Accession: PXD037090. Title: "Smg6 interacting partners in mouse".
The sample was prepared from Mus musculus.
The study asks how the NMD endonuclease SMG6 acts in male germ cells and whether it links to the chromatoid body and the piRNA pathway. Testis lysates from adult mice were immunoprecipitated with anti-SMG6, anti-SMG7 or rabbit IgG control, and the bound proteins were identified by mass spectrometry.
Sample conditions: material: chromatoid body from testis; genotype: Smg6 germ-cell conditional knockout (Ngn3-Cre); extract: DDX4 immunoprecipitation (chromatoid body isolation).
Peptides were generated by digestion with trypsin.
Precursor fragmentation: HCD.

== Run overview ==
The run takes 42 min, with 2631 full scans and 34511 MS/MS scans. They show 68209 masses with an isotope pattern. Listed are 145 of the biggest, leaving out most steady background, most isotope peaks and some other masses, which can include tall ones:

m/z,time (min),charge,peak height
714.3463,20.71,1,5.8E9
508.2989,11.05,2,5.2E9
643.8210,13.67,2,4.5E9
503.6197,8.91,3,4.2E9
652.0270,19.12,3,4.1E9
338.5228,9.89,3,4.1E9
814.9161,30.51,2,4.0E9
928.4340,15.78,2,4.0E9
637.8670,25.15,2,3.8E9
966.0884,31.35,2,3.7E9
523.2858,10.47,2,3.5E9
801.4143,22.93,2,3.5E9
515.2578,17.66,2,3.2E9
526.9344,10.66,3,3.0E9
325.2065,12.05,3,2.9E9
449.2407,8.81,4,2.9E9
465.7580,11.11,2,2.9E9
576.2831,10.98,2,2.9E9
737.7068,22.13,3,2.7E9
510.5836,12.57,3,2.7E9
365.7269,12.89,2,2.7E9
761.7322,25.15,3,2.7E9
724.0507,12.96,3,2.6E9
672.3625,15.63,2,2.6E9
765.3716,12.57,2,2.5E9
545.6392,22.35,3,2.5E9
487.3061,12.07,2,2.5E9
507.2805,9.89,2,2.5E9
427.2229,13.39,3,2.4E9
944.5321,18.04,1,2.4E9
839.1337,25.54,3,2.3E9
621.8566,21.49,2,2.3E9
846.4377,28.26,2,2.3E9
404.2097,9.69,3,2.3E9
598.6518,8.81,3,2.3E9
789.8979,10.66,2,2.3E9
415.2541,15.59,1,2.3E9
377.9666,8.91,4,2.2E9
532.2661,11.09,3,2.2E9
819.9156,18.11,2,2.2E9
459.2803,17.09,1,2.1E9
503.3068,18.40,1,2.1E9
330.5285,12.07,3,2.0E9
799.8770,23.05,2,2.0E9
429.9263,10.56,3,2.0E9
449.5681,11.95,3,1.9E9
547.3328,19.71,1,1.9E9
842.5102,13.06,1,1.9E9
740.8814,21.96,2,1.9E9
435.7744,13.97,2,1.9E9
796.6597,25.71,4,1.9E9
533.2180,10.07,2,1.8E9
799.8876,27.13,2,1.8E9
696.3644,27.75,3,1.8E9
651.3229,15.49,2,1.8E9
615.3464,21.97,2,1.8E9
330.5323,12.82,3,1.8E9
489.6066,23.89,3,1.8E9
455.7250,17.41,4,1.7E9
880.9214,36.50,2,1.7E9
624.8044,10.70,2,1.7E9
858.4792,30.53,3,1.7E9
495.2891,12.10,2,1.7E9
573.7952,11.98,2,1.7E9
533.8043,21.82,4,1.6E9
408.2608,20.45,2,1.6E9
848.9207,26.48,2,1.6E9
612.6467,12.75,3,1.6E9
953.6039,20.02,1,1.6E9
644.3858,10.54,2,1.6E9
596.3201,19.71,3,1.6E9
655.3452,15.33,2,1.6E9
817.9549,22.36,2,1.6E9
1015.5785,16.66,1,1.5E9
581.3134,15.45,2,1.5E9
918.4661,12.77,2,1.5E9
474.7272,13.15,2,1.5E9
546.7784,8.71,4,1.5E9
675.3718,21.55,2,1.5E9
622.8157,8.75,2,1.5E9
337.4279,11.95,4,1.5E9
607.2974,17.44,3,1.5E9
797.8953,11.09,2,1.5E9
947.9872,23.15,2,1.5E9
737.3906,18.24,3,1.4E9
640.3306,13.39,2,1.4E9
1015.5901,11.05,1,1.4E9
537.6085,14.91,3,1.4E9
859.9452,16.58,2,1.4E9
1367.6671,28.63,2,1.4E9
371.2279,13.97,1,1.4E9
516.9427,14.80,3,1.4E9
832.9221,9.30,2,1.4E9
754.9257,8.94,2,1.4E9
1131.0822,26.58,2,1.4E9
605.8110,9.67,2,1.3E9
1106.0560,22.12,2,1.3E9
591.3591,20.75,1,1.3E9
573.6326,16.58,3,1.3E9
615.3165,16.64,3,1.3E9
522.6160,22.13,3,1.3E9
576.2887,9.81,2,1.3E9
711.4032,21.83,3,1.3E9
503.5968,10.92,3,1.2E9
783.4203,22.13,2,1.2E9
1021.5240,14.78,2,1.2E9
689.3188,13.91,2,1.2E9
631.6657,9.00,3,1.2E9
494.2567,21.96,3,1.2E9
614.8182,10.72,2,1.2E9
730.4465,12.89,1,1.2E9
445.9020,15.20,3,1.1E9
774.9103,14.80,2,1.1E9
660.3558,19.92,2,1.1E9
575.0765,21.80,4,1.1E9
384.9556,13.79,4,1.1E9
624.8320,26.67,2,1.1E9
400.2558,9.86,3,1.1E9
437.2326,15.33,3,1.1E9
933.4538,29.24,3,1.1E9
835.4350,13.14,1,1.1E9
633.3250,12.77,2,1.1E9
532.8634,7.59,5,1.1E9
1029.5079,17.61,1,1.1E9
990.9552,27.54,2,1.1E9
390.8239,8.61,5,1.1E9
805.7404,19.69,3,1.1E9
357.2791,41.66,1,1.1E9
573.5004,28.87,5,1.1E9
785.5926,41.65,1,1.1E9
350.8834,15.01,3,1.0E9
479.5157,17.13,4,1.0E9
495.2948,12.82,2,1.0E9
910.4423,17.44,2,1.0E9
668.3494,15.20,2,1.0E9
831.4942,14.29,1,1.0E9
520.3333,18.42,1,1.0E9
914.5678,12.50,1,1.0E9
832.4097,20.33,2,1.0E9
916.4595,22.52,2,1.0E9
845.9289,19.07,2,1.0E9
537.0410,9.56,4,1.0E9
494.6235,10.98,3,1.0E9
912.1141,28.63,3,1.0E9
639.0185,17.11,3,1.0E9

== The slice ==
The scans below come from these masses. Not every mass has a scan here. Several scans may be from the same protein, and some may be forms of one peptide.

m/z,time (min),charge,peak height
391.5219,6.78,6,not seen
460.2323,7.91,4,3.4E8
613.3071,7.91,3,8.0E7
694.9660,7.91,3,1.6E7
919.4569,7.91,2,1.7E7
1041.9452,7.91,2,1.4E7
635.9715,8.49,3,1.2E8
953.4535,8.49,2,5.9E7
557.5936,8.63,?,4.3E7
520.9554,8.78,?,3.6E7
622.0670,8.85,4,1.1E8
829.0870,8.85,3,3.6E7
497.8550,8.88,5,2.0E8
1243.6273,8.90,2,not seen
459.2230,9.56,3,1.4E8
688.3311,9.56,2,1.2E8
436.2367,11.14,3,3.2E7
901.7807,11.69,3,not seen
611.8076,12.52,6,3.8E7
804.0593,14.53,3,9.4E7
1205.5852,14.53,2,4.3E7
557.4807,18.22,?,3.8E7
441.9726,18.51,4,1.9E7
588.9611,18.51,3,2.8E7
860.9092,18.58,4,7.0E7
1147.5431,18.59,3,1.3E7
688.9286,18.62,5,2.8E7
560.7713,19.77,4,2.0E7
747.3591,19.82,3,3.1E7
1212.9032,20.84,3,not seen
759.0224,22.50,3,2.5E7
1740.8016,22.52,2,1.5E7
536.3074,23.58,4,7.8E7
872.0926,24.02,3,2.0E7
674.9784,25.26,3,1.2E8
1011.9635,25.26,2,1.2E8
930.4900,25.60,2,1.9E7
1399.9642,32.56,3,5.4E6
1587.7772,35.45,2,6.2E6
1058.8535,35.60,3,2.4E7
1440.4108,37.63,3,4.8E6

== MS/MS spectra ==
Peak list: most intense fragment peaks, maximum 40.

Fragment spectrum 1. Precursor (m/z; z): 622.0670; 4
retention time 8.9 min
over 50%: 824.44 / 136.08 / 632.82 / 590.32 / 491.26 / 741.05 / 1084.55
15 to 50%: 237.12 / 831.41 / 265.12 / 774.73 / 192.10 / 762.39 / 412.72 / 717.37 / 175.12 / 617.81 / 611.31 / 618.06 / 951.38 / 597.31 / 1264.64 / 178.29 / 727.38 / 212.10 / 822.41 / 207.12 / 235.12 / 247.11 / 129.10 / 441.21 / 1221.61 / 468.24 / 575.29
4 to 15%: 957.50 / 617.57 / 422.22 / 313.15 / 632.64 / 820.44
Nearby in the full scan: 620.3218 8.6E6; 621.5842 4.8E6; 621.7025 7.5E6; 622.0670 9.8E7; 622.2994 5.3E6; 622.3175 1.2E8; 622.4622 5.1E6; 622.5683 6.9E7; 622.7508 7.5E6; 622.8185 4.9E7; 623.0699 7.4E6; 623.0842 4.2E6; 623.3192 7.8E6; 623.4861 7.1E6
Ranked matches:
- YTAGVRNPPQHPNTQPHVSTQR - 99%
Assignments: 175.12 (y1) | 491.26 (y4) | 590.32 (y5) | 727.38 (y6) | 824.44 (y7) | 412.72 (y7 2+) | 1264.64 (y11) | 632.82 (y11 2+) | 422.22 (y11 3+) | 575.29 (y15 3+) | 717.37 (y19 3+) | 741.05 (y20 3+) | 774.73 (y21 3+) | 265.12 (b2) | 762.39 (b7) | 1084.55 (b10) | 1221.61 (b11) | 611.31 (b11 2+) | 831.41 (b15 2+) | 632.64 (b17 3+) | 468.24 (y8-NH3 2+) | 247.11 (b2-H2O) | 822.41 (b15-H2O 2+) | 237.12 (a2) | 617.57 (precursor-H2O 4+) | 617.81 (precursor-NH3 4+) | 207.12 (internal HP-CO) | 212.10 (internal NP) | 235.12 (internal HP) | 313.15 (internal PNT) | 441.21 (internal PNTQ) | 136.08 (immonium Y) | 618.06 (precursor-NH3 4+ iso1)

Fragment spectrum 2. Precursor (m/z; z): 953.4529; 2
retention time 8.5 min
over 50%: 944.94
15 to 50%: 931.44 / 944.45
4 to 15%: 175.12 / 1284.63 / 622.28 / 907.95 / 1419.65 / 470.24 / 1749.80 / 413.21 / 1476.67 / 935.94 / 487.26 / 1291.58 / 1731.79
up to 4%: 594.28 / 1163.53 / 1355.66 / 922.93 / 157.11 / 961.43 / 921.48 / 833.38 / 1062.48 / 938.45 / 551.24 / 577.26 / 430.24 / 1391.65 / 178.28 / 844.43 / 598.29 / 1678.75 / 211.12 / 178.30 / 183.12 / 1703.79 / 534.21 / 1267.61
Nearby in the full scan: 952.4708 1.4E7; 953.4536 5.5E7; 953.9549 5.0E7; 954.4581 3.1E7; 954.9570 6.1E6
Ranked matches:
- RAYC[+57.0215]APNQTTQQGPSAR - 99%
Assignments: 175.12 (y1) | 430.24 (y4) | 487.26 (y5) | 844.43 (y8) | 1284.63 (y12) | 1355.66 (y13) | 1678.75 (y15) | 1749.80 (y16) | 551.24 (b4) | 622.28 (b5) | 833.38 (b7) | 961.43 (b8) | 1062.48 (b9) | 1163.53 (b10) | 1291.58 (b11) | 1419.65 (b12) | 1476.67 (b13) | 1731.79 (b16) | 157.11 (y1-H2O) | 413.21 (y4-NH3) | 470.24 (y5-NH3) | 598.29 (y6-NH3) | 1267.61 (y12-NH3) | 211.12 (b2-NH3) | 534.21 (b4-NH3) | 594.28 (a5) | 1391.65 (a12) | 1703.79 (a16) | 944.45 (precursor-H2O 2+) | 944.94 (precursor-NH3 2+)

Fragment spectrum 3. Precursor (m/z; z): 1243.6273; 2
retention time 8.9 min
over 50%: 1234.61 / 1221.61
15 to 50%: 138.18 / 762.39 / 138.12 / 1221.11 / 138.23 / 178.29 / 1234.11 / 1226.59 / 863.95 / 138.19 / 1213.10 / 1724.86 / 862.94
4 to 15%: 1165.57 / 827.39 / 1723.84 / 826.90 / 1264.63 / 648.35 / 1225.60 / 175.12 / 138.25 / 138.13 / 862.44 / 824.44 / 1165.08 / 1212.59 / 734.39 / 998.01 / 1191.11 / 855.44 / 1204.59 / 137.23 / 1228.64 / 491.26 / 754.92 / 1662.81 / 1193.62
Ranked matches:
- YTAGVRNPPQHPNTQPHVSTQR as its M+1 isotope - 90%
Assignments: 175.12 (y1) | 491.26 (y4) | 824.44 (y7) | 1264.63 (y11) | 862.44 (y15 2+) | 648.35 (b6) | 762.39 (b7) | 1221.61 (b11) | 998.01 (b18 2+) | 1204.59 (b11-NH3) | 734.39 (a7) | 1193.62 (a11) | 1234.61 (precursor-NH3 2+) | 862.94 (y15 2+ iso1)

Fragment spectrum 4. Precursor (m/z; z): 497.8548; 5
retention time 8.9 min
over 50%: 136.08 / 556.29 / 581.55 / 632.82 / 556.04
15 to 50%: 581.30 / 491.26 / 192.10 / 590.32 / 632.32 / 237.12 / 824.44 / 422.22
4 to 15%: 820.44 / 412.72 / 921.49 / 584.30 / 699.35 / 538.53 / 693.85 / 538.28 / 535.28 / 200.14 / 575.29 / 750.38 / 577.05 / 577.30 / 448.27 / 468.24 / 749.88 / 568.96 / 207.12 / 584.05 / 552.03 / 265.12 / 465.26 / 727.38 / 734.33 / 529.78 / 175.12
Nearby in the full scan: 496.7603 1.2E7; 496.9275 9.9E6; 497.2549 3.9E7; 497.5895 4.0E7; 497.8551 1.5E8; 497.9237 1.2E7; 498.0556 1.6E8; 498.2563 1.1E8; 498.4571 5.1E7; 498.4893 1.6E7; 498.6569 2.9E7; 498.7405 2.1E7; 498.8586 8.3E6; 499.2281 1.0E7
The same neutral mass as scan 1, at another charge and at about the same time. Shared peaks include scan 1's y4, y5, y6, y7, y7 2+, y11 2+, y11 3+ and y15 3+.
Ranked matches:
- YTAGVRNPPQHPNTQPHVSTQR - 90%
Assignments: 175.12 (y1) | 491.26 (y4) | 590.32 (y5) | 727.38 (y6) | 824.44 (y7) | 412.72 (y7 2+) | 584.30 (y10 2+) | 632.82 (y11 2+) | 422.22 (y11 3+) | 575.29 (y15 3+) | 265.12 (b2) | 468.24 (y8-NH3 2+) | 237.12 (a2) | 465.26 (internal RNPP) | 136.08 (immonium Y)

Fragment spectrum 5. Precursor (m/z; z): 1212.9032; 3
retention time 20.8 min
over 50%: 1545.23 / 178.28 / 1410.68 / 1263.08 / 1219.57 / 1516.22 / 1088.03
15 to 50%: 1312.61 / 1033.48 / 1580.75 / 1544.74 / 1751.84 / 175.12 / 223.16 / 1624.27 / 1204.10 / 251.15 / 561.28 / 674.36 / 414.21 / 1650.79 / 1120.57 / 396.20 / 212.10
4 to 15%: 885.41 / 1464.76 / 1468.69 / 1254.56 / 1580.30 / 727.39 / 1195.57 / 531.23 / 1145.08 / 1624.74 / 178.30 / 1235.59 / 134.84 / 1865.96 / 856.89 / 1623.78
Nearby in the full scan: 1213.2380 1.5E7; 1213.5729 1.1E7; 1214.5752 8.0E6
Ranked matches:
- MASTSAGPNPVVSPFQPAQGPSGYC[+57.0215]MTATPTQSRR - 90%
Assignments: 175.12 (y1) | 856.89 (y15 2+) | 885.41 (y16 2+) | 1033.48 (y19 2+) | 1219.57 (y22 2+) | 1263.08 (y23 2+) | 1312.61 (y24 2+) | 1410.68 (y26 2+) | 1516.22 (y28 2+) | 1544.74 (y29 2+) | 1623.78 (y31 2+) | 727.39 (y6-NH3) | 1254.56 (y23-NH3 2+) | 531.23 (b6-H2O) | 1650.79 (b17-H2O) | 212.10 (internal PN) | 1545.23 (y29 2+ iso1)

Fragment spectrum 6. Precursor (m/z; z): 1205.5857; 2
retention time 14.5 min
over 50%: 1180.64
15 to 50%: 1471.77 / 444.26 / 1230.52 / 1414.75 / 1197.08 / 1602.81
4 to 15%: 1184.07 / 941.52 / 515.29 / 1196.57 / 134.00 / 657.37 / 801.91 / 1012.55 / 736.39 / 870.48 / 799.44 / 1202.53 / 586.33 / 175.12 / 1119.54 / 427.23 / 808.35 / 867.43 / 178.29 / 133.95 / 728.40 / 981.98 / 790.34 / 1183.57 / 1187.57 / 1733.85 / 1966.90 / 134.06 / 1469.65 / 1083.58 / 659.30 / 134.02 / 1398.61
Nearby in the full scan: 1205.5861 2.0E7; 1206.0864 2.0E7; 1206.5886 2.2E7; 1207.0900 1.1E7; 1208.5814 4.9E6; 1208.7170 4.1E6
Ranked matches:
- TASTSTQMMGPHPAAAAAAAAAPATR - 99%
Assignments: 175.12 (y1) | 444.26 (y4) | 515.29 (y5) | 586.33 (y6) | 657.37 (y7) | 728.40 (y8) | 799.44 (y9) | 870.48 (y10) | 941.52 (y11) | 1012.55 (y12) | 1083.58 (y13) | 1180.64 (y14) | 1414.75 (y16) | 1471.77 (y17) | 736.39 (y17 2+) | 1602.81 (y18) | 801.91 (y18 2+) | 1733.85 (y19) | 867.43 (y19 2+) | 981.98 (y21 2+) | 1119.54 (y24 2+) | 808.35 (b8) | 1230.52 (b12) | 1398.61 (b14) | 1469.65 (b15) | 1966.90 (b22) | 427.23 (y4-NH3) | 659.30 (b7-H2O) | 790.34 (b8-H2O) | 1202.53 (a12) | 1196.57 (precursor-H2O 2+) | 1197.08 (precursor-NH3 2+)

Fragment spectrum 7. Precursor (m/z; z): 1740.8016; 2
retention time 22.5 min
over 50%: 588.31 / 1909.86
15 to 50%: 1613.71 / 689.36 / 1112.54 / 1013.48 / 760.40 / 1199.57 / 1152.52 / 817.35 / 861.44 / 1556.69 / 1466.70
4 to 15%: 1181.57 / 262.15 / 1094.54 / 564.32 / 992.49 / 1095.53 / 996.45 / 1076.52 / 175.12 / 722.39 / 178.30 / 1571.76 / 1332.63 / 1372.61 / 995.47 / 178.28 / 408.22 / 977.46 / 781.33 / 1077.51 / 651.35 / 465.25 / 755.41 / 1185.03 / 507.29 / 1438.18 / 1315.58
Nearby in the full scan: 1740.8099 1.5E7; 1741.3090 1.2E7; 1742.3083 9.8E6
Compared with scan 5, the neutral mass is about 156.10 Da lighter. The peaks in common include scan 5's y1. Shifted by that mass, divided by the ion's charge: scan 5's y23 2+ to 1185.03 (y22 2+ here), y26 2+ to 1332.63 (y25 2+ here), y28 2+ to 1438.18 (y27 2+ here), y29 2+ to 1466.70 (y28 2+ here).
Ranked matches:
- MASTSAGPNPVVSPFQPAQGPSGYC[+57.0215]MTATPTQSR - 99%
Assignments: 175.12 (y1) | 262.15 (y2) | 588.31 (y5) | 689.36 (y6) | 760.40 (y7) | 861.44 (y8) | 992.49 (y9) | 1152.52 (y10) | 1315.58 (y11) | 1372.61 (y12) | 1556.69 (y14) | 1613.71 (y15) | 1909.86 (y18) | 1185.03 (y22 2+) | 1332.63 (y25 2+) | 1438.18 (y27 2+) | 1466.70 (y28 2+) | 817.35 (b9) | 1013.48 (b11) | 1112.54 (b12) | 1199.57 (b13) | 1571.76 (b16) | 995.47 (b11-H2O) | 996.45 (b11-NH3) | 1094.54 (b12-H2O) | 1095.53 (b12-NH3) | 1181.57 (b13-H2O) | 408.22 (internal PNPV) | 507.29 (internal PNPVV)

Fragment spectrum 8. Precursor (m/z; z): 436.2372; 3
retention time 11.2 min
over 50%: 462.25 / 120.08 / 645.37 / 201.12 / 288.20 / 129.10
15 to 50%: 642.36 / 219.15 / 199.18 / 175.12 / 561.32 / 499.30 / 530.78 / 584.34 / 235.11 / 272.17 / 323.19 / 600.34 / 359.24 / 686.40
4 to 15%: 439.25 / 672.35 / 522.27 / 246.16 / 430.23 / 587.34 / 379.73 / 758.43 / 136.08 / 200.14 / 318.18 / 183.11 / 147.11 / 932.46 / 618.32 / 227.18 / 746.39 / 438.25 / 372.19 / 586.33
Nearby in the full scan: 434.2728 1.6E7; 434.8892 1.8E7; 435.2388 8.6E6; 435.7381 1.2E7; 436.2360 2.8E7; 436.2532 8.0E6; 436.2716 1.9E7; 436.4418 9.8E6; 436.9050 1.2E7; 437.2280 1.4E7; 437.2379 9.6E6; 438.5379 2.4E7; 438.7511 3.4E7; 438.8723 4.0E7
Ranked matches:
- FVKQDQVCIAR - 99%
Assignments: 175.12 (y1) | 246.16 (y2) | 359.24 (y3) | 462.25 (y4) | 561.32 (y5) | 932.46 (y8) | 530.78 (y9 2+) | 618.32 (b5) | 746.39 (b6) | 672.35 (y6-NH3) | 522.27 (b9-H2O 2+) | 219.15 (a2) | 430.23 (precursor-H2O 3+) | 372.19 (internal KQD) | 120.08 (immonium F)

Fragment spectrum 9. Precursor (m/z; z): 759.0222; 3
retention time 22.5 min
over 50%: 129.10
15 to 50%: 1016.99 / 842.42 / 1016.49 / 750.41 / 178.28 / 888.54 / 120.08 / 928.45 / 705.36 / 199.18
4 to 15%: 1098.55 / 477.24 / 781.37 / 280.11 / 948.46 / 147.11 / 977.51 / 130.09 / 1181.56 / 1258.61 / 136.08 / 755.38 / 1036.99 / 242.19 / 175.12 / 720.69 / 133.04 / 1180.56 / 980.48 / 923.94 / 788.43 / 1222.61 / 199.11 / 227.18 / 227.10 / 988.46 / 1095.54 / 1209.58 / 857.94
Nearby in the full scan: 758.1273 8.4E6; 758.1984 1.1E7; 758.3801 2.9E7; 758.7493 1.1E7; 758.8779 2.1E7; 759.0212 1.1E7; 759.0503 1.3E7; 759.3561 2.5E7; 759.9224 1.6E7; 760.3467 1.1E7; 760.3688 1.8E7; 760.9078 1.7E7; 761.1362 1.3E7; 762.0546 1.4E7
Ranked matches:
- TTPEYVFHC[+57.0215]QSAVMSATFAK - 90%
Assignments: 147.11 (y1) | 755.38 (y7) | 842.42 (y15 2+) | 923.94 (y16 2+) | 988.46 (y17 2+) | 1036.99 (y18 2+) | 129.10 (y1-H2O) | 130.09 (y1-NH3) | 120.08 (immonium F) | 133.04 (immonium C(cam)) | 136.08 (immonium Y)

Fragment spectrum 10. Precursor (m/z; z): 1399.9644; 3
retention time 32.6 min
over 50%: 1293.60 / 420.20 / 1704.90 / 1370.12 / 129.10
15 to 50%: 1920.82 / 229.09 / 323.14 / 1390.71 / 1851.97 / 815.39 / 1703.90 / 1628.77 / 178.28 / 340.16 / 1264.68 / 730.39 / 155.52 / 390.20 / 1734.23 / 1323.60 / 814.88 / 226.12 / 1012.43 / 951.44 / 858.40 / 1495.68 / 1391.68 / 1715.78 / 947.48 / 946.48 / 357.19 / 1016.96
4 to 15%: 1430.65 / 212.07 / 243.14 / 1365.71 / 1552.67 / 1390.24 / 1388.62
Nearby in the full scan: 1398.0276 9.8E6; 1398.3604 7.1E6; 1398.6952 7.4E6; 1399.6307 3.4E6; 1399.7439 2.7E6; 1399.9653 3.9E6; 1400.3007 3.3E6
Ranked matches:
- NNKPLYSFEDN[+0.9840]SDYVYDVMWSPTHPALFAC[+57.0215]VDGMGR as its M+1 isotope - 85%
- something unlisted - 15%
Assignments: 420.20 (y4) | 1012.43 (y9) | 1293.60 (y12) | 1430.65 (y13) | 1628.77 (y15) | 814.88 (y15 2+) | 1715.78 (y16) | 858.40 (y16 2+) | 951.44 (y17 2+) | 1016.96 (y18 2+) | 1552.67 (y27 2+) | 1734.23 (y30 2+) | 1920.82 (y33 2+) | 229.09 (b2) | 357.19 (b3) | 730.39 (b6) | 1323.60 (b11) | 212.07 (b2-NH3) | 340.16 (b3-NH3) | 946.48 (b8-H2O) | 815.39 (y15 2+ iso1) | 947.48 (b8-H2O iso1)

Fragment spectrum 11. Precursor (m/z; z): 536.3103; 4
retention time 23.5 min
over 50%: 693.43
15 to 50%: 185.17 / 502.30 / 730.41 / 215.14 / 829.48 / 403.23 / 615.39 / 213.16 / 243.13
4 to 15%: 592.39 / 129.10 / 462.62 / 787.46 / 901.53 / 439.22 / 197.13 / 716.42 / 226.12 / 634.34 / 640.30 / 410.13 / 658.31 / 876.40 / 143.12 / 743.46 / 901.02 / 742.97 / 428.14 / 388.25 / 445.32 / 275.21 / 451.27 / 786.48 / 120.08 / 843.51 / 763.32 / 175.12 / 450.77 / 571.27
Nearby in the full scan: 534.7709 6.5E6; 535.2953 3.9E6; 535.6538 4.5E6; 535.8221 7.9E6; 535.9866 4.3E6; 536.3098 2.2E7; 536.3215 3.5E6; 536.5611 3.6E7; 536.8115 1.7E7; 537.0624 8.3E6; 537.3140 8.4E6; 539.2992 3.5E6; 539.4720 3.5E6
Ranked matches:
- VLEDNSVPQVKDIIFAVKK - 99%
Assignments: 275.21 (y2) | 445.32 (y4) | 592.39 (y5) | 693.43 (y12 2+) | 462.62 (y12 3+) | 742.97 (y13 2+) | 786.48 (y14 2+) | 843.51 (y15 2+) | 901.02 (y16 2+) | 213.16 (b2) | 571.27 (b5) | 658.31 (b6) | 129.10 (y1-H2O) | 439.22 (b4-H2O) | 640.30 (b6-H2O) | 185.17 (a2) | 197.13 (internal VP) | 215.14 (internal LE-CO) | 226.12 (internal PQ) | 243.13 (internal LE) | 120.08 (immonium F) | 743.46 (y13 2+ iso1) | 901.53 (y16 2+ iso1)

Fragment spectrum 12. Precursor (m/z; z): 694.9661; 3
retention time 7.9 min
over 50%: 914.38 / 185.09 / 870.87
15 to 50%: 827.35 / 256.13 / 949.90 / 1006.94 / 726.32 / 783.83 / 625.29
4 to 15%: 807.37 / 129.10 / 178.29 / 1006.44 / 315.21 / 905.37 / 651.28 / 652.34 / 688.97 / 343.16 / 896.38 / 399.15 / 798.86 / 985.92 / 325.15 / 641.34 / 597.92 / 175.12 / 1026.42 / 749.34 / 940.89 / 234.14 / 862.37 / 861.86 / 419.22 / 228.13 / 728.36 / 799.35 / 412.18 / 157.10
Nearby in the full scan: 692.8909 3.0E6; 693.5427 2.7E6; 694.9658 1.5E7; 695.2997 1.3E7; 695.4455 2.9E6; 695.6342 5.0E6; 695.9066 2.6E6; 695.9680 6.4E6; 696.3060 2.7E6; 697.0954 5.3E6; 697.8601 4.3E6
Ranked matches:
- [+42.0106]-AAASSSDSDSGRAESNEANSK - 99%
Assignments: 234.14 (y2) | 419.22 (y4) | 749.34 (y7) | 625.29 (y12 2+) | 726.32 (y14 2+) | 783.83 (y15 2+) | 827.35 (y16 2+) | 870.87 (y17 2+) | 914.38 (y18 2+) | 949.90 (y19 2+) | 185.09 (b2) | 256.13 (b3) | 343.16 (b4) | 129.10 (y1-H2O) | 861.86 (y17-H2O 2+) | 905.37 (y18-H2O 2+) | 940.89 (y19-H2O 2+) | 325.15 (b4-H2O) | 412.18 (b5-H2O) | 157.10 (a2) | 228.13 (a3)

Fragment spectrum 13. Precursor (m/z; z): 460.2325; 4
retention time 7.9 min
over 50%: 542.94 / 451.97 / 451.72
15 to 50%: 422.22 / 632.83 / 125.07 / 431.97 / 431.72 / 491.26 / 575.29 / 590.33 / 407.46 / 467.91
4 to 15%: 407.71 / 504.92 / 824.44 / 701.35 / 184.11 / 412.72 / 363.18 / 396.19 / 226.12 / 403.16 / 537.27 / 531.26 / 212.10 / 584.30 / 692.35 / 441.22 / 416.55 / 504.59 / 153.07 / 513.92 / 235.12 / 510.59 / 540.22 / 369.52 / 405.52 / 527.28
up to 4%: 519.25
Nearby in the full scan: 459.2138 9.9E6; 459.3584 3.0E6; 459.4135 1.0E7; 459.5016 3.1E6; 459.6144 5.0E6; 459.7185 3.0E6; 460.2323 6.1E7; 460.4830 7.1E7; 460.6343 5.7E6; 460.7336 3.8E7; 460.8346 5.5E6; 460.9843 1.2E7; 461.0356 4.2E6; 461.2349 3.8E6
Compared with scan 4, this peptide measures about 647.34 Da lighter. Shared peaks include scan 4's y4, y5, y7, y7 2+, y10 2+, y11 2+, y11 3+ and y15 3+.
Ranked matches:
- NPPQHPNTQPHVSTQR - 99%
Assignments: 491.26 (y4) | 590.33 (y5) | 824.44 (y7) | 412.72 (y7 2+) | 527.28 (y9 2+) | 584.30 (y10 2+) | 632.83 (y11 2+) | 422.22 (y11 3+) | 701.35 (y12 2+) | 467.91 (y12 3+) | 510.59 (y13 3+) | 542.94 (y14 3+) | 407.46 (y14 4+) | 575.29 (y15 3+) | 431.72 (y15 4+) | 212.10 (b2) | 692.35 (y12-H2O 2+) | 184.11 (a2) | 226.12 (internal PQ) | 235.12 (internal HP) | 363.18 (internal PQH) | 407.71 (y14 4+ iso1) | 431.97 (y15 4+ iso1)

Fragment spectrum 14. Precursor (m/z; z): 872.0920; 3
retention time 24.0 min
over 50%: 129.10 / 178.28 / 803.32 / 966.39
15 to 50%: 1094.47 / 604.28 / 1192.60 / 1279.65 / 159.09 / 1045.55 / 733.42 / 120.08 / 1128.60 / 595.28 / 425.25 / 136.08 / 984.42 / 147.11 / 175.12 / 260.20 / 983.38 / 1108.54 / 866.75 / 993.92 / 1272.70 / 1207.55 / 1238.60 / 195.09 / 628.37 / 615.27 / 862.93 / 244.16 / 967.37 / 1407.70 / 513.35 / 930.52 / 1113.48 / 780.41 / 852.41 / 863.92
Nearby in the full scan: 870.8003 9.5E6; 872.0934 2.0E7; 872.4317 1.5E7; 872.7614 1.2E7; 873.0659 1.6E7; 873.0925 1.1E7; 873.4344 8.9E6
Ranked matches:
- [+42.0106]-SEASRDDYKIQSFDAETQQLLK - 90%
Assignments: 147.11 (y1) | 260.20 (y2) | 930.52 (y8) | 1045.55 (y9) | 1192.60 (y10) | 1279.65 (y11) | 1407.70 (y12) | 803.32 (b7) | 966.39 (b8) | 1094.47 (b9) | 1207.55 (b10) | 604.28 (b10 2+) | 129.10 (y1-H2O) | 595.28 (b10-H2O 2+) | 984.42 (b17-H2O 2+) | 120.08 (immonium F) | 136.08 (immonium Y)

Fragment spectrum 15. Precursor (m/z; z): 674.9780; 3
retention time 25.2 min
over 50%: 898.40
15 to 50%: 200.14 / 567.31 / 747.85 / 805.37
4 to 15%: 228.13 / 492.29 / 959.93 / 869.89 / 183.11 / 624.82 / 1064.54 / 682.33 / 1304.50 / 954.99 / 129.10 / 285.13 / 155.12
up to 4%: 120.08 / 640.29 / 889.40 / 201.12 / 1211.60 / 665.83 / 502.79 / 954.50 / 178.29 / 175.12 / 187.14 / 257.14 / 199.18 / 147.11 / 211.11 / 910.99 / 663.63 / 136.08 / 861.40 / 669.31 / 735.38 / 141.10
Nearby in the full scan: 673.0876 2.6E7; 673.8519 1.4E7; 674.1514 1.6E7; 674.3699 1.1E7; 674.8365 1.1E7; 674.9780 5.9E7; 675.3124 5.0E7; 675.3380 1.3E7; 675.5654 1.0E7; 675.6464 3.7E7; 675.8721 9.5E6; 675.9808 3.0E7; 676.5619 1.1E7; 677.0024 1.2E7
Ranked matches:
- NLGEDMDDERLQDLFGR - 99%
Assignments: 175.12 (y1) | 492.29 (y4) | 735.38 (y6) | 502.79 (y8 2+) | 567.31 (y9 2+) | 624.82 (y10 2+) | 682.33 (y11 2+) | 747.85 (y12 2+) | 805.37 (y13 2+) | 869.89 (y14 2+) | 898.40 (y15 2+) | 228.13 (b2) | 889.40 (y15-H2O 2+) | 211.11 (b2-NH3) | 200.14 (a2) | 669.31 (precursor-NH3 3+) | 120.08 (immonium F)

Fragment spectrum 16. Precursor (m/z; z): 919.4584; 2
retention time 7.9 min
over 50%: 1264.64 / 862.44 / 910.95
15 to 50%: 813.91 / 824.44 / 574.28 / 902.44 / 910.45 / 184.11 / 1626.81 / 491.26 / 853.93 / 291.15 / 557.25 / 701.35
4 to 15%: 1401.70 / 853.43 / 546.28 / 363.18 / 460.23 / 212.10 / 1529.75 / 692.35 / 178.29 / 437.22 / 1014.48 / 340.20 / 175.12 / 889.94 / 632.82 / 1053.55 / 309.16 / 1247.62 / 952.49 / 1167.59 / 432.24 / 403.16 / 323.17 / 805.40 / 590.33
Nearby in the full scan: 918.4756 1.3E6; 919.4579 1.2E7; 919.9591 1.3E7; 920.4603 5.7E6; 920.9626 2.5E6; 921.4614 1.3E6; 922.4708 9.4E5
Same neutral mass as scan 13, at another charge and at about the same time. The peaks in common include that scan's b2, y4, y5, y7, y11 2+ and y12 2+.
Ranked matches:
- NPPQHPNTQPHVSTQR - 99%
Assignments: 175.12 (y1) | 491.26 (y4) | 590.33 (y5) | 824.44 (y7) | 952.49 (y8) | 1053.55 (y9) | 1167.59 (y10) | 1264.64 (y11) | 632.82 (y11 2+) | 1401.70 (y12) | 701.35 (y12 2+) | 1529.75 (y13) | 1626.81 (y14) | 813.91 (y14 2+) | 862.44 (y15 2+) | 212.10 (b2) | 309.16 (b3) | 437.22 (b4) | 574.28 (b5) | 1014.48 (b9) | 1247.62 (y11-NH3) | 692.35 (y12-H2O 2+) | 805.40 (y14-NH3 2+) | 853.43 (y15-H2O 2+) | 853.93 (y15-NH3 2+) | 291.15 (b3-H2O) | 557.25 (b5-NH3) | 184.11 (a2) | 546.28 (a5) | 910.45 (precursor-H2O 2+) | 910.95 (precursor-NH3 2+) | 323.17 (internal PPQ) | 363.18 (internal PQH) | 460.23 (internal PPQH)

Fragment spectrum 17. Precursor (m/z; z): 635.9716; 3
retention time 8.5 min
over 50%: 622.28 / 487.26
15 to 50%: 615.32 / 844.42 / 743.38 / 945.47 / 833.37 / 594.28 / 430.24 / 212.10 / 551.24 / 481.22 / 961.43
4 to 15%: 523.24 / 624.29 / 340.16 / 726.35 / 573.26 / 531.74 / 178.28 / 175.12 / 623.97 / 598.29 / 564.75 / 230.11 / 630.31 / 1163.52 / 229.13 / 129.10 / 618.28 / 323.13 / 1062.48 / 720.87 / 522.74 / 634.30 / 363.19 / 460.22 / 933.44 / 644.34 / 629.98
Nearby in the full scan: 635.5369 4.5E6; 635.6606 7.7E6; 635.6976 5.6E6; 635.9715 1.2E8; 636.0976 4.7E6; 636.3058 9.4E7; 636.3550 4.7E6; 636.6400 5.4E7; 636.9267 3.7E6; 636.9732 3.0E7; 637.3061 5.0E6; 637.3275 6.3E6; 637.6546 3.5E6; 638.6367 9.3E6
The same neutral mass as scan 2, in a different charge state and at about the same time. The peaks in common include scan 2's b7, b8, b9, b10, y1, y4, y5 and y8.
Ranked matches:
- RAYC[+57.0215]APNQTTQQGPSAR - 99%
Assignments: 175.12 (y1) | 430.24 (y4) | 487.26 (y5) | 615.32 (y6) | 743.38 (y7) | 844.42 (y8) | 945.47 (y9) | 551.24 (b4) | 622.28 (b5) | 833.37 (b7) | 961.43 (b8) | 481.22 (b8 2+) | 1062.48 (b9) | 531.74 (b9 2+) | 1163.52 (b10) | 229.13 (y2-NH3) | 598.29 (y6-NH3) | 726.35 (y7-NH3) | 363.19 (y7-H2O 2+) | 634.30 (y12-NH3 2+) | 522.74 (b9-H2O 2+) | 573.26 (b10-H2O 2+) | 594.28 (a5) | 933.44 (a8) | 212.10 (internal PN) | 230.11 (internal QT) | 340.16 (internal PNQ)

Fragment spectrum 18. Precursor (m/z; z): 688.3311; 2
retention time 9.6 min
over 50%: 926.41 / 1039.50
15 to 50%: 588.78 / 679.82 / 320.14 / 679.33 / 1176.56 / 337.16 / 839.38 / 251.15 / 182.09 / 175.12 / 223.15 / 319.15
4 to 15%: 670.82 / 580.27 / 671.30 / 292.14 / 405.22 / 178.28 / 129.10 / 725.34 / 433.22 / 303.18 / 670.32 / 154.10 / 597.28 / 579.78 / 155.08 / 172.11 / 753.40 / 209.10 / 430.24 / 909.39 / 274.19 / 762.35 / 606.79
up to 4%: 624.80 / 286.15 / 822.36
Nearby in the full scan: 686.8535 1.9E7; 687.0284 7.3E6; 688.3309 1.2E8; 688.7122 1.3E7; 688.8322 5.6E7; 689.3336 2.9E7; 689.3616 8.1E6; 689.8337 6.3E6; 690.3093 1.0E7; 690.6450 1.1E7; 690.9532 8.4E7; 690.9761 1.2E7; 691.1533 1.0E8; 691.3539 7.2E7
Ranked matches:
- QAHLSNQYMQR - 99%
Assignments: 175.12 (y1) | 303.18 (y2) | 597.28 (y4) | 725.34 (y5) | 839.38 (y6) | 926.41 (y7) | 1039.50 (y8) | 1176.56 (y9) | 588.78 (y9 2+) | 337.16 (b3) | 286.15 (y2-NH3) | 822.36 (y6-NH3) | 909.39 (y7-NH3) | 579.78 (y9-H2O 2+) | 580.27 (y9-NH3 2+) | 182.09 (b2-H2O) | 319.15 (b3-H2O) | 320.14 (b3-NH3) | 433.22 (b4-NH3) | 762.35 (b7-NH3) | 172.11 (a2) | 679.33 (precursor-H2O 2+) | 679.82 (precursor-NH3 2+) | 209.10 (internal AH) | 223.15 (internal HL-CO) | 251.15 (internal HL)

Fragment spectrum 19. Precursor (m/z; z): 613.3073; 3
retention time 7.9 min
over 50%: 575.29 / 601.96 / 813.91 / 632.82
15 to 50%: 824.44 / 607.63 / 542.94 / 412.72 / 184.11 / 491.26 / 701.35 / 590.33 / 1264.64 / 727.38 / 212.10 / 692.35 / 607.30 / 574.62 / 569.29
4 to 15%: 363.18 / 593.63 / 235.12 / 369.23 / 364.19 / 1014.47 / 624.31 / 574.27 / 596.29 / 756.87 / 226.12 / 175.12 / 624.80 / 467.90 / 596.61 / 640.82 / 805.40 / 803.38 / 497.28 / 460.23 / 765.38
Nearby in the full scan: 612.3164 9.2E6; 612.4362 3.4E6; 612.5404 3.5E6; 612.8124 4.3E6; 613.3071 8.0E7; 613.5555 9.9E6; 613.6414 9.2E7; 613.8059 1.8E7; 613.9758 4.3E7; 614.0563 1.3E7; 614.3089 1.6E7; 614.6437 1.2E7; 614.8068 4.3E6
Same neutral mass as scan 13, at another charge and at about the same time. Recurring here: scan 13's b2, y4, y5, y7, y7 2+, y11 2+, y12 2+ and y14 3+.
Ranked matches:
- NPPQHPNTQPHVSTQR - 99%
Assignments: 175.12 (y1) | 491.26 (y4) | 590.33 (y5) | 727.38 (y6) | 364.19 (y6 2+) | 824.44 (y7) | 412.72 (y7 2+) | 1264.64 (y11) | 632.82 (y11 2+) | 701.35 (y12 2+) | 765.38 (y13 2+) | 813.91 (y14 2+) | 542.94 (y14 3+) | 212.10 (b2) | 574.27 (b5) | 1014.47 (b9) | 624.80 (b11 2+) | 575.29 (y10-H2O 2+) | 624.31 (y11-NH3 2+) | 692.35 (y12-H2O 2+) | 756.87 (y13-NH3 2+) | 805.40 (y14-NH3 2+) | 184.11 (a2) | 607.30 (precursor-H2O 3+) | 607.63 (precursor-NH3 3+) | 226.12 (internal PQ) | 235.12 (internal HP) | 363.18 (internal PQH) | 460.23 (internal PPQH)

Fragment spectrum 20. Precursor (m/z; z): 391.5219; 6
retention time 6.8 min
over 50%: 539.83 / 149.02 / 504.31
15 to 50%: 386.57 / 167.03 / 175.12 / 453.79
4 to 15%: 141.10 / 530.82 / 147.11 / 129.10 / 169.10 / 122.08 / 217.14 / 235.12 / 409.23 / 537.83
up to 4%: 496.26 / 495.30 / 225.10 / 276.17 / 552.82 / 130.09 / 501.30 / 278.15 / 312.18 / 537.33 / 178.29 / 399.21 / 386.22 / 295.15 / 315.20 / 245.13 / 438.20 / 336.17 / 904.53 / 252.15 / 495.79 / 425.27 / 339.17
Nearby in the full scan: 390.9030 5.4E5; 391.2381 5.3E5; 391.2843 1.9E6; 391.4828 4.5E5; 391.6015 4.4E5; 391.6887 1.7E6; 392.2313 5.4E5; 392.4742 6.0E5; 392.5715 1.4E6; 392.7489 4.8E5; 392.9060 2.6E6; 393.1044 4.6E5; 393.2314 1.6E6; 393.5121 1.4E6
Ranked matches:
- SHEGPGHGGPHGHRPHDVPSHR - 60%
- something unlisted - 40%
Assignments: 175.12 (y1) | 312.18 (y2) | 399.21 (y3) | 496.26 (y4) | 225.10 (b2) | 295.15 (y2-NH3)

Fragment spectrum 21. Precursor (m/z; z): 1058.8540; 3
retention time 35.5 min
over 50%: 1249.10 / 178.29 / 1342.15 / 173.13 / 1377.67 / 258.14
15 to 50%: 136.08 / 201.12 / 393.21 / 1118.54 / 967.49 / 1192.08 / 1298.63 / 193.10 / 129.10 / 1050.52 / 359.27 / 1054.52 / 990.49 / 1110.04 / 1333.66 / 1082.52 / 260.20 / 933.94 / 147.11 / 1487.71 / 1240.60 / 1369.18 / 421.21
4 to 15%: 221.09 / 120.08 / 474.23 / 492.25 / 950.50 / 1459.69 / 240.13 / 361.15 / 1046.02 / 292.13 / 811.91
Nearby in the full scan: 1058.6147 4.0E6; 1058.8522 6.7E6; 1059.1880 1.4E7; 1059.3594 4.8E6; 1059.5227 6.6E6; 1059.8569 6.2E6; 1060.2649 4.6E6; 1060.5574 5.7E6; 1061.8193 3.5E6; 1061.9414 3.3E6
Ranked matches:
- SLGYASVNFQQLEDAERALDTMNFDVIK - 99%
Assignments: 147.11 (y1) | 260.20 (y2) | 359.27 (y3) | 967.49 (y8) | 1082.52 (y9) | 811.91 (y14 2+) | 933.94 (y16 2+) | 1054.52 (y18 2+) | 1118.54 (y19 2+) | 1192.08 (y20 2+) | 1249.10 (y21 2+) | 1298.63 (y22 2+) | 1342.15 (y23 2+) | 1377.67 (y24 2+) | 1487.71 (y26 2+) | 201.12 (b2) | 258.14 (b3) | 421.21 (b4) | 492.25 (b5) | 129.10 (y1-H2O) | 1046.02 (y18-NH3 2+) | 1110.04 (y19-NH3 2+) | 1240.60 (y21-NH3 2+) | 240.13 (b3-H2O) | 474.23 (b5-H2O) | 173.13 (a2) | 393.21 (a4) | 193.10 (internal GY-CO) | 221.09 (internal GY) | 292.13 (internal GYA) | 120.08 (immonium F) | 136.08 (immonium Y)

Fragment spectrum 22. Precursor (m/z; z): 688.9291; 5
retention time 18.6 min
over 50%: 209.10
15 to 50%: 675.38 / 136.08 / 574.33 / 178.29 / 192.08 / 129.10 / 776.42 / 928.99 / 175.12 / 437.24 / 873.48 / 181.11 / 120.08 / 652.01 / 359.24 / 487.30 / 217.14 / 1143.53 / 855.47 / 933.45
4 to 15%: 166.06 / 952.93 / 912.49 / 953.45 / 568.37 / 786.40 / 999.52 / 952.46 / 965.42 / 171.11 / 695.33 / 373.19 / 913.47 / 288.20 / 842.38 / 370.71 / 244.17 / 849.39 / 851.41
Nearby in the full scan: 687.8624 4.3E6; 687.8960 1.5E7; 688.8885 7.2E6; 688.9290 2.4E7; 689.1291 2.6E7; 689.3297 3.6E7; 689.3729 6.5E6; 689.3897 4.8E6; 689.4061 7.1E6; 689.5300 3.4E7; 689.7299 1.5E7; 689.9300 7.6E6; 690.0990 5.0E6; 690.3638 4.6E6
Ranked matches:
- AHPFQNMSSTIHPSHTMPSFSTSGPTTSQAIR - 90%
Assignments: 175.12 (y1) | 288.20 (y2) | 359.24 (y3) | 487.30 (y4) | 574.33 (y5) | 675.38 (y6) | 776.42 (y7) | 873.48 (y8) | 437.24 (y8 2+) | 209.10 (b2) | 952.93 (b17 2+) | 855.47 (y8-H2O) | 912.49 (y9-H2O) | 913.47 (y9-NH3) | 999.52 (y10-H2O) | 181.11 (a2) | 373.19 (internal PFQ) | 120.08 (immonium F)

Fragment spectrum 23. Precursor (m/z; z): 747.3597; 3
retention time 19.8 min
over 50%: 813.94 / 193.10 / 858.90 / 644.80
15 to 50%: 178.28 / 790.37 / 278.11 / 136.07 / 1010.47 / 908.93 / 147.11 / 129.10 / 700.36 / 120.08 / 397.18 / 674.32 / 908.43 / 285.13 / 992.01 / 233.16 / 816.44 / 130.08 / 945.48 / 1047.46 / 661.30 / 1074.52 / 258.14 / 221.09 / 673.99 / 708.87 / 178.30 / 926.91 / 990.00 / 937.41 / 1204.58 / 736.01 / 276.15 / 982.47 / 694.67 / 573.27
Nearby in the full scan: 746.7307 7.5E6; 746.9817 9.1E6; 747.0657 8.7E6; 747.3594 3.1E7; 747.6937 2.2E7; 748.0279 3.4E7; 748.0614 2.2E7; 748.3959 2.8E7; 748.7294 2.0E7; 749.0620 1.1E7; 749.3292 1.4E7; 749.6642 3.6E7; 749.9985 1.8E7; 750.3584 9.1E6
Ranked matches:
- GYGFVHFETQEEAERAIEK - 99%
Assignments: 147.11 (y1) | 276.15 (y2) | 816.44 (y7) | 945.48 (y8) | 1074.52 (y9) | 790.37 (y13 2+) | 858.90 (y14 2+) | 908.43 (y15 2+) | 1010.47 (y17 2+) | 673.99 (y17 3+) | 221.09 (b2) | 278.11 (b3) | 661.30 (b6) | 937.41 (b8) | 1047.46 (b18 2+) | 129.10 (y1-H2O) | 130.08 (y1-NH3) | 258.14 (y2-H2O) | 193.10 (a2) | 285.13 (internal HF) | 120.08 (immonium F) | 136.07 (immonium Y) | 674.32 (y17 3+ iso1) | 908.93 (y15 2+ iso1)

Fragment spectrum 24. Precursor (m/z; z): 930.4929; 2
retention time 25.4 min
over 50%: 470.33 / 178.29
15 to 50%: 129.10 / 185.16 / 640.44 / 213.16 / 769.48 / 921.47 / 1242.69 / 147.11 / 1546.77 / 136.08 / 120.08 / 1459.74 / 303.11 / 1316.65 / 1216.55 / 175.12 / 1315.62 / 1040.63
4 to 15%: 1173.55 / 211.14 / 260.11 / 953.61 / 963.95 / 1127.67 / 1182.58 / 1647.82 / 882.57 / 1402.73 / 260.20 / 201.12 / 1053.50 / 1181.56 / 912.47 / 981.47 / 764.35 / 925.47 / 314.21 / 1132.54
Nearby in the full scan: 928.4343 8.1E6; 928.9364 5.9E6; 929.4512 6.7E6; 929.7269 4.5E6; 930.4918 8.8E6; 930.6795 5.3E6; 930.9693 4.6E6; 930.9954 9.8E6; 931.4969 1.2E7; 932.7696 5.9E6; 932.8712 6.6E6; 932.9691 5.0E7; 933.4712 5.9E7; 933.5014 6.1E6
Ranked matches:
- VLTSGC[+57.0215]DSSALEGLPLIK - 99%
Assignments: 147.11 (y1) | 260.20 (y2) | 470.33 (y4) | 640.44 (y6) | 769.48 (y7) | 882.57 (y8) | 953.61 (y9) | 1040.63 (y10) | 1127.67 (y11) | 1242.69 (y12) | 1402.73 (y13) | 1459.74 (y14) | 1546.77 (y15) | 1647.82 (y16) | 213.16 (b2) | 314.21 (b3) | 129.10 (y1-H2O) | 185.16 (a2) | 921.47 (precursor-H2O 2+) | 211.14 (internal LP)

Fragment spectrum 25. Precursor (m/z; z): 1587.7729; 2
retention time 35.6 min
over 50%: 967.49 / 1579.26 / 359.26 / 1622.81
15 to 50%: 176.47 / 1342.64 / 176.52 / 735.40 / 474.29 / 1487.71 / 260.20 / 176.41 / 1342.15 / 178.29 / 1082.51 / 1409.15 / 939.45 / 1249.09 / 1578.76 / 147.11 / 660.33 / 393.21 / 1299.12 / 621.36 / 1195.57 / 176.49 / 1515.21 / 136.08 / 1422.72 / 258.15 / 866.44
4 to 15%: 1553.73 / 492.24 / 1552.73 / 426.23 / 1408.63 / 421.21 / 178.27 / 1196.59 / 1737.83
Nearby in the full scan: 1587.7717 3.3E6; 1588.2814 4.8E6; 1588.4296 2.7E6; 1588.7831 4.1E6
Same neutral mass as scan 21, in a different charge state and at about the same time. Shared peaks include scan 21's y1, y2, y3, y8, y9, y21 2+, y23 2+ and y26 2+.
Ranked matches:
- SLGYASVNFQQLEDAERALDTMNFDVIK - 99%
Assignments: 147.11 (y1) | 260.20 (y2) | 359.26 (y3) | 474.29 (y4) | 621.36 (y5) | 735.40 (y6) | 866.44 (y7) | 967.49 (y8) | 1082.51 (y9) | 1422.72 (y12) | 1622.81 (y14) | 1737.83 (y15) | 1249.09 (y21 2+) | 1342.15 (y23 2+) | 1487.71 (y26 2+) | 258.15 (b3) | 421.21 (b4) | 492.24 (b5) | 939.45 (b9) | 1195.57 (b11) | 1552.73 (b14) | 1408.63 (b25 2+) | 660.33 (b7-H2O) | 393.21 (a4) | 1578.76 (precursor-H2O 2+) | 1579.26 (precursor-NH3 2+) | 136.08 (immonium Y) | 1342.64 (y23 2+ iso1) | 1553.73 (b14 iso1)

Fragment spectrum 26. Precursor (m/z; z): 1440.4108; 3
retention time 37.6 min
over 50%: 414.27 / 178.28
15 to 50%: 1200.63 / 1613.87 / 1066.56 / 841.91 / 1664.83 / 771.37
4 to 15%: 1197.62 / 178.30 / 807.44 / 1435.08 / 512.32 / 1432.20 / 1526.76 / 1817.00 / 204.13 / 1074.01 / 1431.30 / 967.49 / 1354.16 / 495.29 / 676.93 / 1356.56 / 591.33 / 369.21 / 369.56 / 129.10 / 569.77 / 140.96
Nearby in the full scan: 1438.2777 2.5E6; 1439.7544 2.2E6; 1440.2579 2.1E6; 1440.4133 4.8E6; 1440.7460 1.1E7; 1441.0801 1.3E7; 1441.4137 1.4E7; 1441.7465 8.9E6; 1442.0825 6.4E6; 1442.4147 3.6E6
Ranked matches:
- SAIRDNNPVVMLENELMYGVAFELPAEAQSKDFLIPIGK - 60%
- something unlisted - 40%
Assignments: 204.13 (y2) | 414.27 (y4) | 1613.87 (y15) | 807.44 (y15 2+) | 771.37 (b7) | 967.49 (b9) | 1066.56 (b10) | 1197.62 (b11) | 841.91 (b15 2+) | 1074.01 (b19 2+) | 129.10 (y1-H2O) | 1432.20 (y26-NH3 2+) | 1664.83 (b15-H2O)

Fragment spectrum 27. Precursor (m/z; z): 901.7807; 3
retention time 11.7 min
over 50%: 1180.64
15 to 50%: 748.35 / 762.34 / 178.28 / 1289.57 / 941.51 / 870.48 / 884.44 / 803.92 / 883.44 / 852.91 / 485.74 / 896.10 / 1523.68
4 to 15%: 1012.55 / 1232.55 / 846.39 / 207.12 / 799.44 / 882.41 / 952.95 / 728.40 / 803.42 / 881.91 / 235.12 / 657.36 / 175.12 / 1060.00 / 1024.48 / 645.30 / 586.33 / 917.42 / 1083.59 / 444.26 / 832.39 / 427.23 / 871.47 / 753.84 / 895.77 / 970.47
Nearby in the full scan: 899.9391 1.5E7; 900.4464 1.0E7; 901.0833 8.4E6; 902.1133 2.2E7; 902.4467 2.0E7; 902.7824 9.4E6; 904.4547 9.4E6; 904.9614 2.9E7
Against scan 6, the neutral mass is about 293.16 Da heavier. Shared peaks include that scan's y7, y8, y9, y10, y11, y12, y13 and y14. Shifted by that mass: that scan's b12 to 1523.68 (b14 here).
Ranked matches:
- HRTASTSTQMMGPHPAAAAAAAAAPATR - 99%
Assignments: 175.12 (y1) | 444.26 (y4) | 586.33 (y6) | 657.36 (y7) | 728.40 (y8) | 799.44 (y9) | 870.48 (y10) | 941.51 (y11) | 1012.55 (y12) | 1083.59 (y13) | 1180.64 (y14) | 970.47 (b9) | 485.74 (b9 2+) | 1232.55 (b11) | 1289.57 (b12) | 1523.68 (b14) | 762.34 (b14 2+) | 846.39 (b16 2+) | 881.91 (b17 2+) | 917.42 (b18 2+) | 952.95 (b19 2+) | 427.23 (y4-NH3) | 753.84 (b14-NH3 2+) | 895.77 (precursor-H2O 3+) | 896.10 (precursor-NH3 3+) | 207.12 (internal PH-CO) | 235.12 (internal PH) | 882.41 (b17 2+ iso1)

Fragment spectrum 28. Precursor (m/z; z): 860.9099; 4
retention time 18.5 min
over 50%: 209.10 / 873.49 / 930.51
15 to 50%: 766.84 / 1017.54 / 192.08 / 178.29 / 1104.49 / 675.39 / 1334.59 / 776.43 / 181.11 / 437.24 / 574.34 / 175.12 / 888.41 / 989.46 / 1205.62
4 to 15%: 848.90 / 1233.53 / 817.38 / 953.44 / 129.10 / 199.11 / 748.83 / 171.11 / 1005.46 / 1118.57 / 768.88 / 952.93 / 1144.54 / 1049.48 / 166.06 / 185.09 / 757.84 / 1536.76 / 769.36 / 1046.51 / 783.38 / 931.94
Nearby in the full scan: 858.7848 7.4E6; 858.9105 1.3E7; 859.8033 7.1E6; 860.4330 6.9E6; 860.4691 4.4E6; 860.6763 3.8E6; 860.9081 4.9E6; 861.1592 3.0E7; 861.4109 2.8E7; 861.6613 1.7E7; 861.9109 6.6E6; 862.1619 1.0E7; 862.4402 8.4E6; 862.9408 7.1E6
The same neutral mass as scan 22, at another charge and at about the same time. Shared peaks include that scan's b2, b17 2+, y1, y5, y6, y7, y8 and y8 2+.
Ranked matches:
- AHPFQNMSSTIHPSHTMPSFSTSGPTTSQAIR - 90%
Assignments: 175.12 (y1) | 574.34 (y5) | 675.39 (y6) | 776.43 (y7) | 873.49 (y8) | 437.24 (y8 2+) | 930.51 (y9) | 1017.54 (y10) | 1118.57 (y11) | 1205.62 (y12) | 1536.76 (y15) | 768.88 (y15 2+) | 953.44 (y18 2+) | 209.10 (b2) | 952.93 (b17 2+) | 1334.59 (b12-NH3) | 181.11 (a2) | 171.11 (internal PT-CO) | 185.09 (internal PS) | 199.11 (internal PT)

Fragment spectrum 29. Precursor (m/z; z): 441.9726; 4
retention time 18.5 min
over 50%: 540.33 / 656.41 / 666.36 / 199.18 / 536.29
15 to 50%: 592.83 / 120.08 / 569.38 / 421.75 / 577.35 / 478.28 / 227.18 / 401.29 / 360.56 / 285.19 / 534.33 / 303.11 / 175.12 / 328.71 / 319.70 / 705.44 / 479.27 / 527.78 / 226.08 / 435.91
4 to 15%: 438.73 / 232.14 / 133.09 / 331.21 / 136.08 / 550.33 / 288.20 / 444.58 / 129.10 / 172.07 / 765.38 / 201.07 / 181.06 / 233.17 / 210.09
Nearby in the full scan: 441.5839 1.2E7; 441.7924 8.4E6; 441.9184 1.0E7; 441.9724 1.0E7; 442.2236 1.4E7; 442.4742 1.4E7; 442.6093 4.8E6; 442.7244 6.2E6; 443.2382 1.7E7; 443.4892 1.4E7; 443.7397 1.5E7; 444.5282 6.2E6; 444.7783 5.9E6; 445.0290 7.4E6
Ranked matches:
- MNGMFLNDHKVFVGR - 99%
Assignments: 175.12 (y1) | 232.14 (y2) | 331.21 (y3) | 478.28 (y4) | 577.35 (y5) | 705.44 (y6) | 421.75 (y7 2+) | 536.29 (y9 2+) | 592.83 (y10 2+) | 666.36 (y11 2+) | 444.58 (y11 3+) | 303.11 (b3) | 527.78 (y9-NH3 2+) | 172.07 (internal NG) | 120.08 (immonium F)

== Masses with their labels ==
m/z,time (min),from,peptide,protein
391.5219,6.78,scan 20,SHEGPGHGGPHGHRPHDVPSHR (uncertain),"Ppp1r10, if the peptide is right"
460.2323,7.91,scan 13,NPPQHPNTQPHVSTQR,Pabpc6
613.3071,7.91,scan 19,NPPQHPNTQPHVSTQR,Pabpc6
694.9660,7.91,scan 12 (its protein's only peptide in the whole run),[+42.0106]-AAASSSDSDSGRAESNEANSK,Bbs1 (rests on one peptide)
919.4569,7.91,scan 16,NPPQHPNTQPHVSTQR,Pabpc6
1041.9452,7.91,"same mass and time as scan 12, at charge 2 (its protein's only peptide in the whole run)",[+42.0106]-AAASSSDSDSGRAESNEANSK,Bbs1 (rests on one peptide)
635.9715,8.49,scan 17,RAYC[+57.0215]APNQTTQQGPSAR,Pabpc6
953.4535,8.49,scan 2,RAYC[+57.0215]APNQTTQQGPSAR,Pabpc6
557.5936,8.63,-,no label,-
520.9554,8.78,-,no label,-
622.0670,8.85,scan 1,YTAGVRNPPQHPNTQPHVSTQR,Pabpc6
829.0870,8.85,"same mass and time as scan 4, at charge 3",YTAGVRNPPQHPNTQPHVSTQR,Pabpc6
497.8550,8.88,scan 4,YTAGVRNPPQHPNTQPHVSTQR,Pabpc6
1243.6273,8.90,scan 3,YTAGVRNPPQHPNTQPHVSTQR as its M+1 isotope,Pabpc6
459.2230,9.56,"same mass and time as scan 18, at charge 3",QAHLSNQYMQR,Pabpc6
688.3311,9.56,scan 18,QAHLSNQYMQR,Pabpc6
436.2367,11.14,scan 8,FVKQDQVCIAR,Gspt1 (or a close relative)
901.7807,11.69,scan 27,HRTASTSTQMMGPHPAAAAAAAAAPATR,Pabpc6
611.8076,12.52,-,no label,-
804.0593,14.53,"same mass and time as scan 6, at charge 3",TASTSTQMMGPHPAAAAAAAAAPATR,Pabpc6
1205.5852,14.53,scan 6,TASTSTQMMGPHPAAAAAAAAAPATR,Pabpc6
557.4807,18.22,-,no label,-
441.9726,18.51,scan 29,MNGMFLNDHKVFVGR,Pabpc6
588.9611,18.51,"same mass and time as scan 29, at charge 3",MNGMFLNDHKVFVGR,Pabpc6
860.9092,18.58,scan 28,AHPFQNMSSTIHPSHTMPSFSTSGPTTSQAIR,Pabpc6
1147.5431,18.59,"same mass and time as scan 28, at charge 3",AHPFQNMSSTIHPSHTMPSFSTSGPTTSQAIR,Pabpc6
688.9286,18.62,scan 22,AHPFQNMSSTIHPSHTMPSFSTSGPTTSQAIR,Pabpc6
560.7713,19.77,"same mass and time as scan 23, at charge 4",GYGFVHFETQEEAERAIEK,Pabpc6
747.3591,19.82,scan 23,GYGFVHFETQEEAERAIEK,Pabpc6
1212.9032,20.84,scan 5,MASTSAGPNPVVSPFQPAQGPSGYC[+57.0215]MTATPTQSRR,Pabpc6
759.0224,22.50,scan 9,TTPEYVFHC[+57.0215]QSAVMSATFAK,Dync1i2
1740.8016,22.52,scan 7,MASTSAGPNPVVSPFQPAQGPSGYC[+57.0215]MTATPTQSR,Pabpc6
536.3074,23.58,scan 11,VLEDNSVPQVKDIIFAVKK,Pdhb
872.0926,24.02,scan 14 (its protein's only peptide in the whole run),[+42.0106]-SEASRDDYKIQSFDAETQQLLK,Mif4gd (rests on one peptide)
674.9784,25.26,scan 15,NLGEDMDDERLQDLFGR,Pabpc6
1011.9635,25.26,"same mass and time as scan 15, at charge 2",NLGEDMDDERLQDLFGR,Pabpc6
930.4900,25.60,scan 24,VLTSGC[+57.0215]DSSALEGLPLIK,Cutc
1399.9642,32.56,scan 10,NNKPLYSFEDN[+0.9840]SDYVYDVMWSPTHPALFAC[+57.0215]VDGMGR as its M+1 isotope,Dync1i2
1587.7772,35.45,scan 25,SLGYASVNFQQLEDAERALDTMNFDVIK,Pabpc6
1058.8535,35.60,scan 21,SLGYASVNFQQLEDAERALDTMNFDVIK,Pabpc6
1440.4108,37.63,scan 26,SAIRDNNPVVMLENELMYGVAFELPAEAQSKDFLIPIGK (uncertain),"Pdhb, if the peptide is right"

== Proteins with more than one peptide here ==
- Scans 1, 2, 3, 4, 5, 6, 7, 13, 15, 16, 17, 18, 19, 21, 22, 23, 25, 27, 28 and 29: 13 peptides of Polyadenylate-binding protein (Pabpc6, Q9D4E6). These scans cover residues 51-78, 139-172, 197-213, 385-446, 454-513 and 520-541 of its 643 residues.
- Scans 9 and 10: 2 peptides of Cytoplasmic dynein 1 intermediate chain 2 (Dync1i2, O88487). These scans cover residues 297-316 and 487-522 of its 612 residues.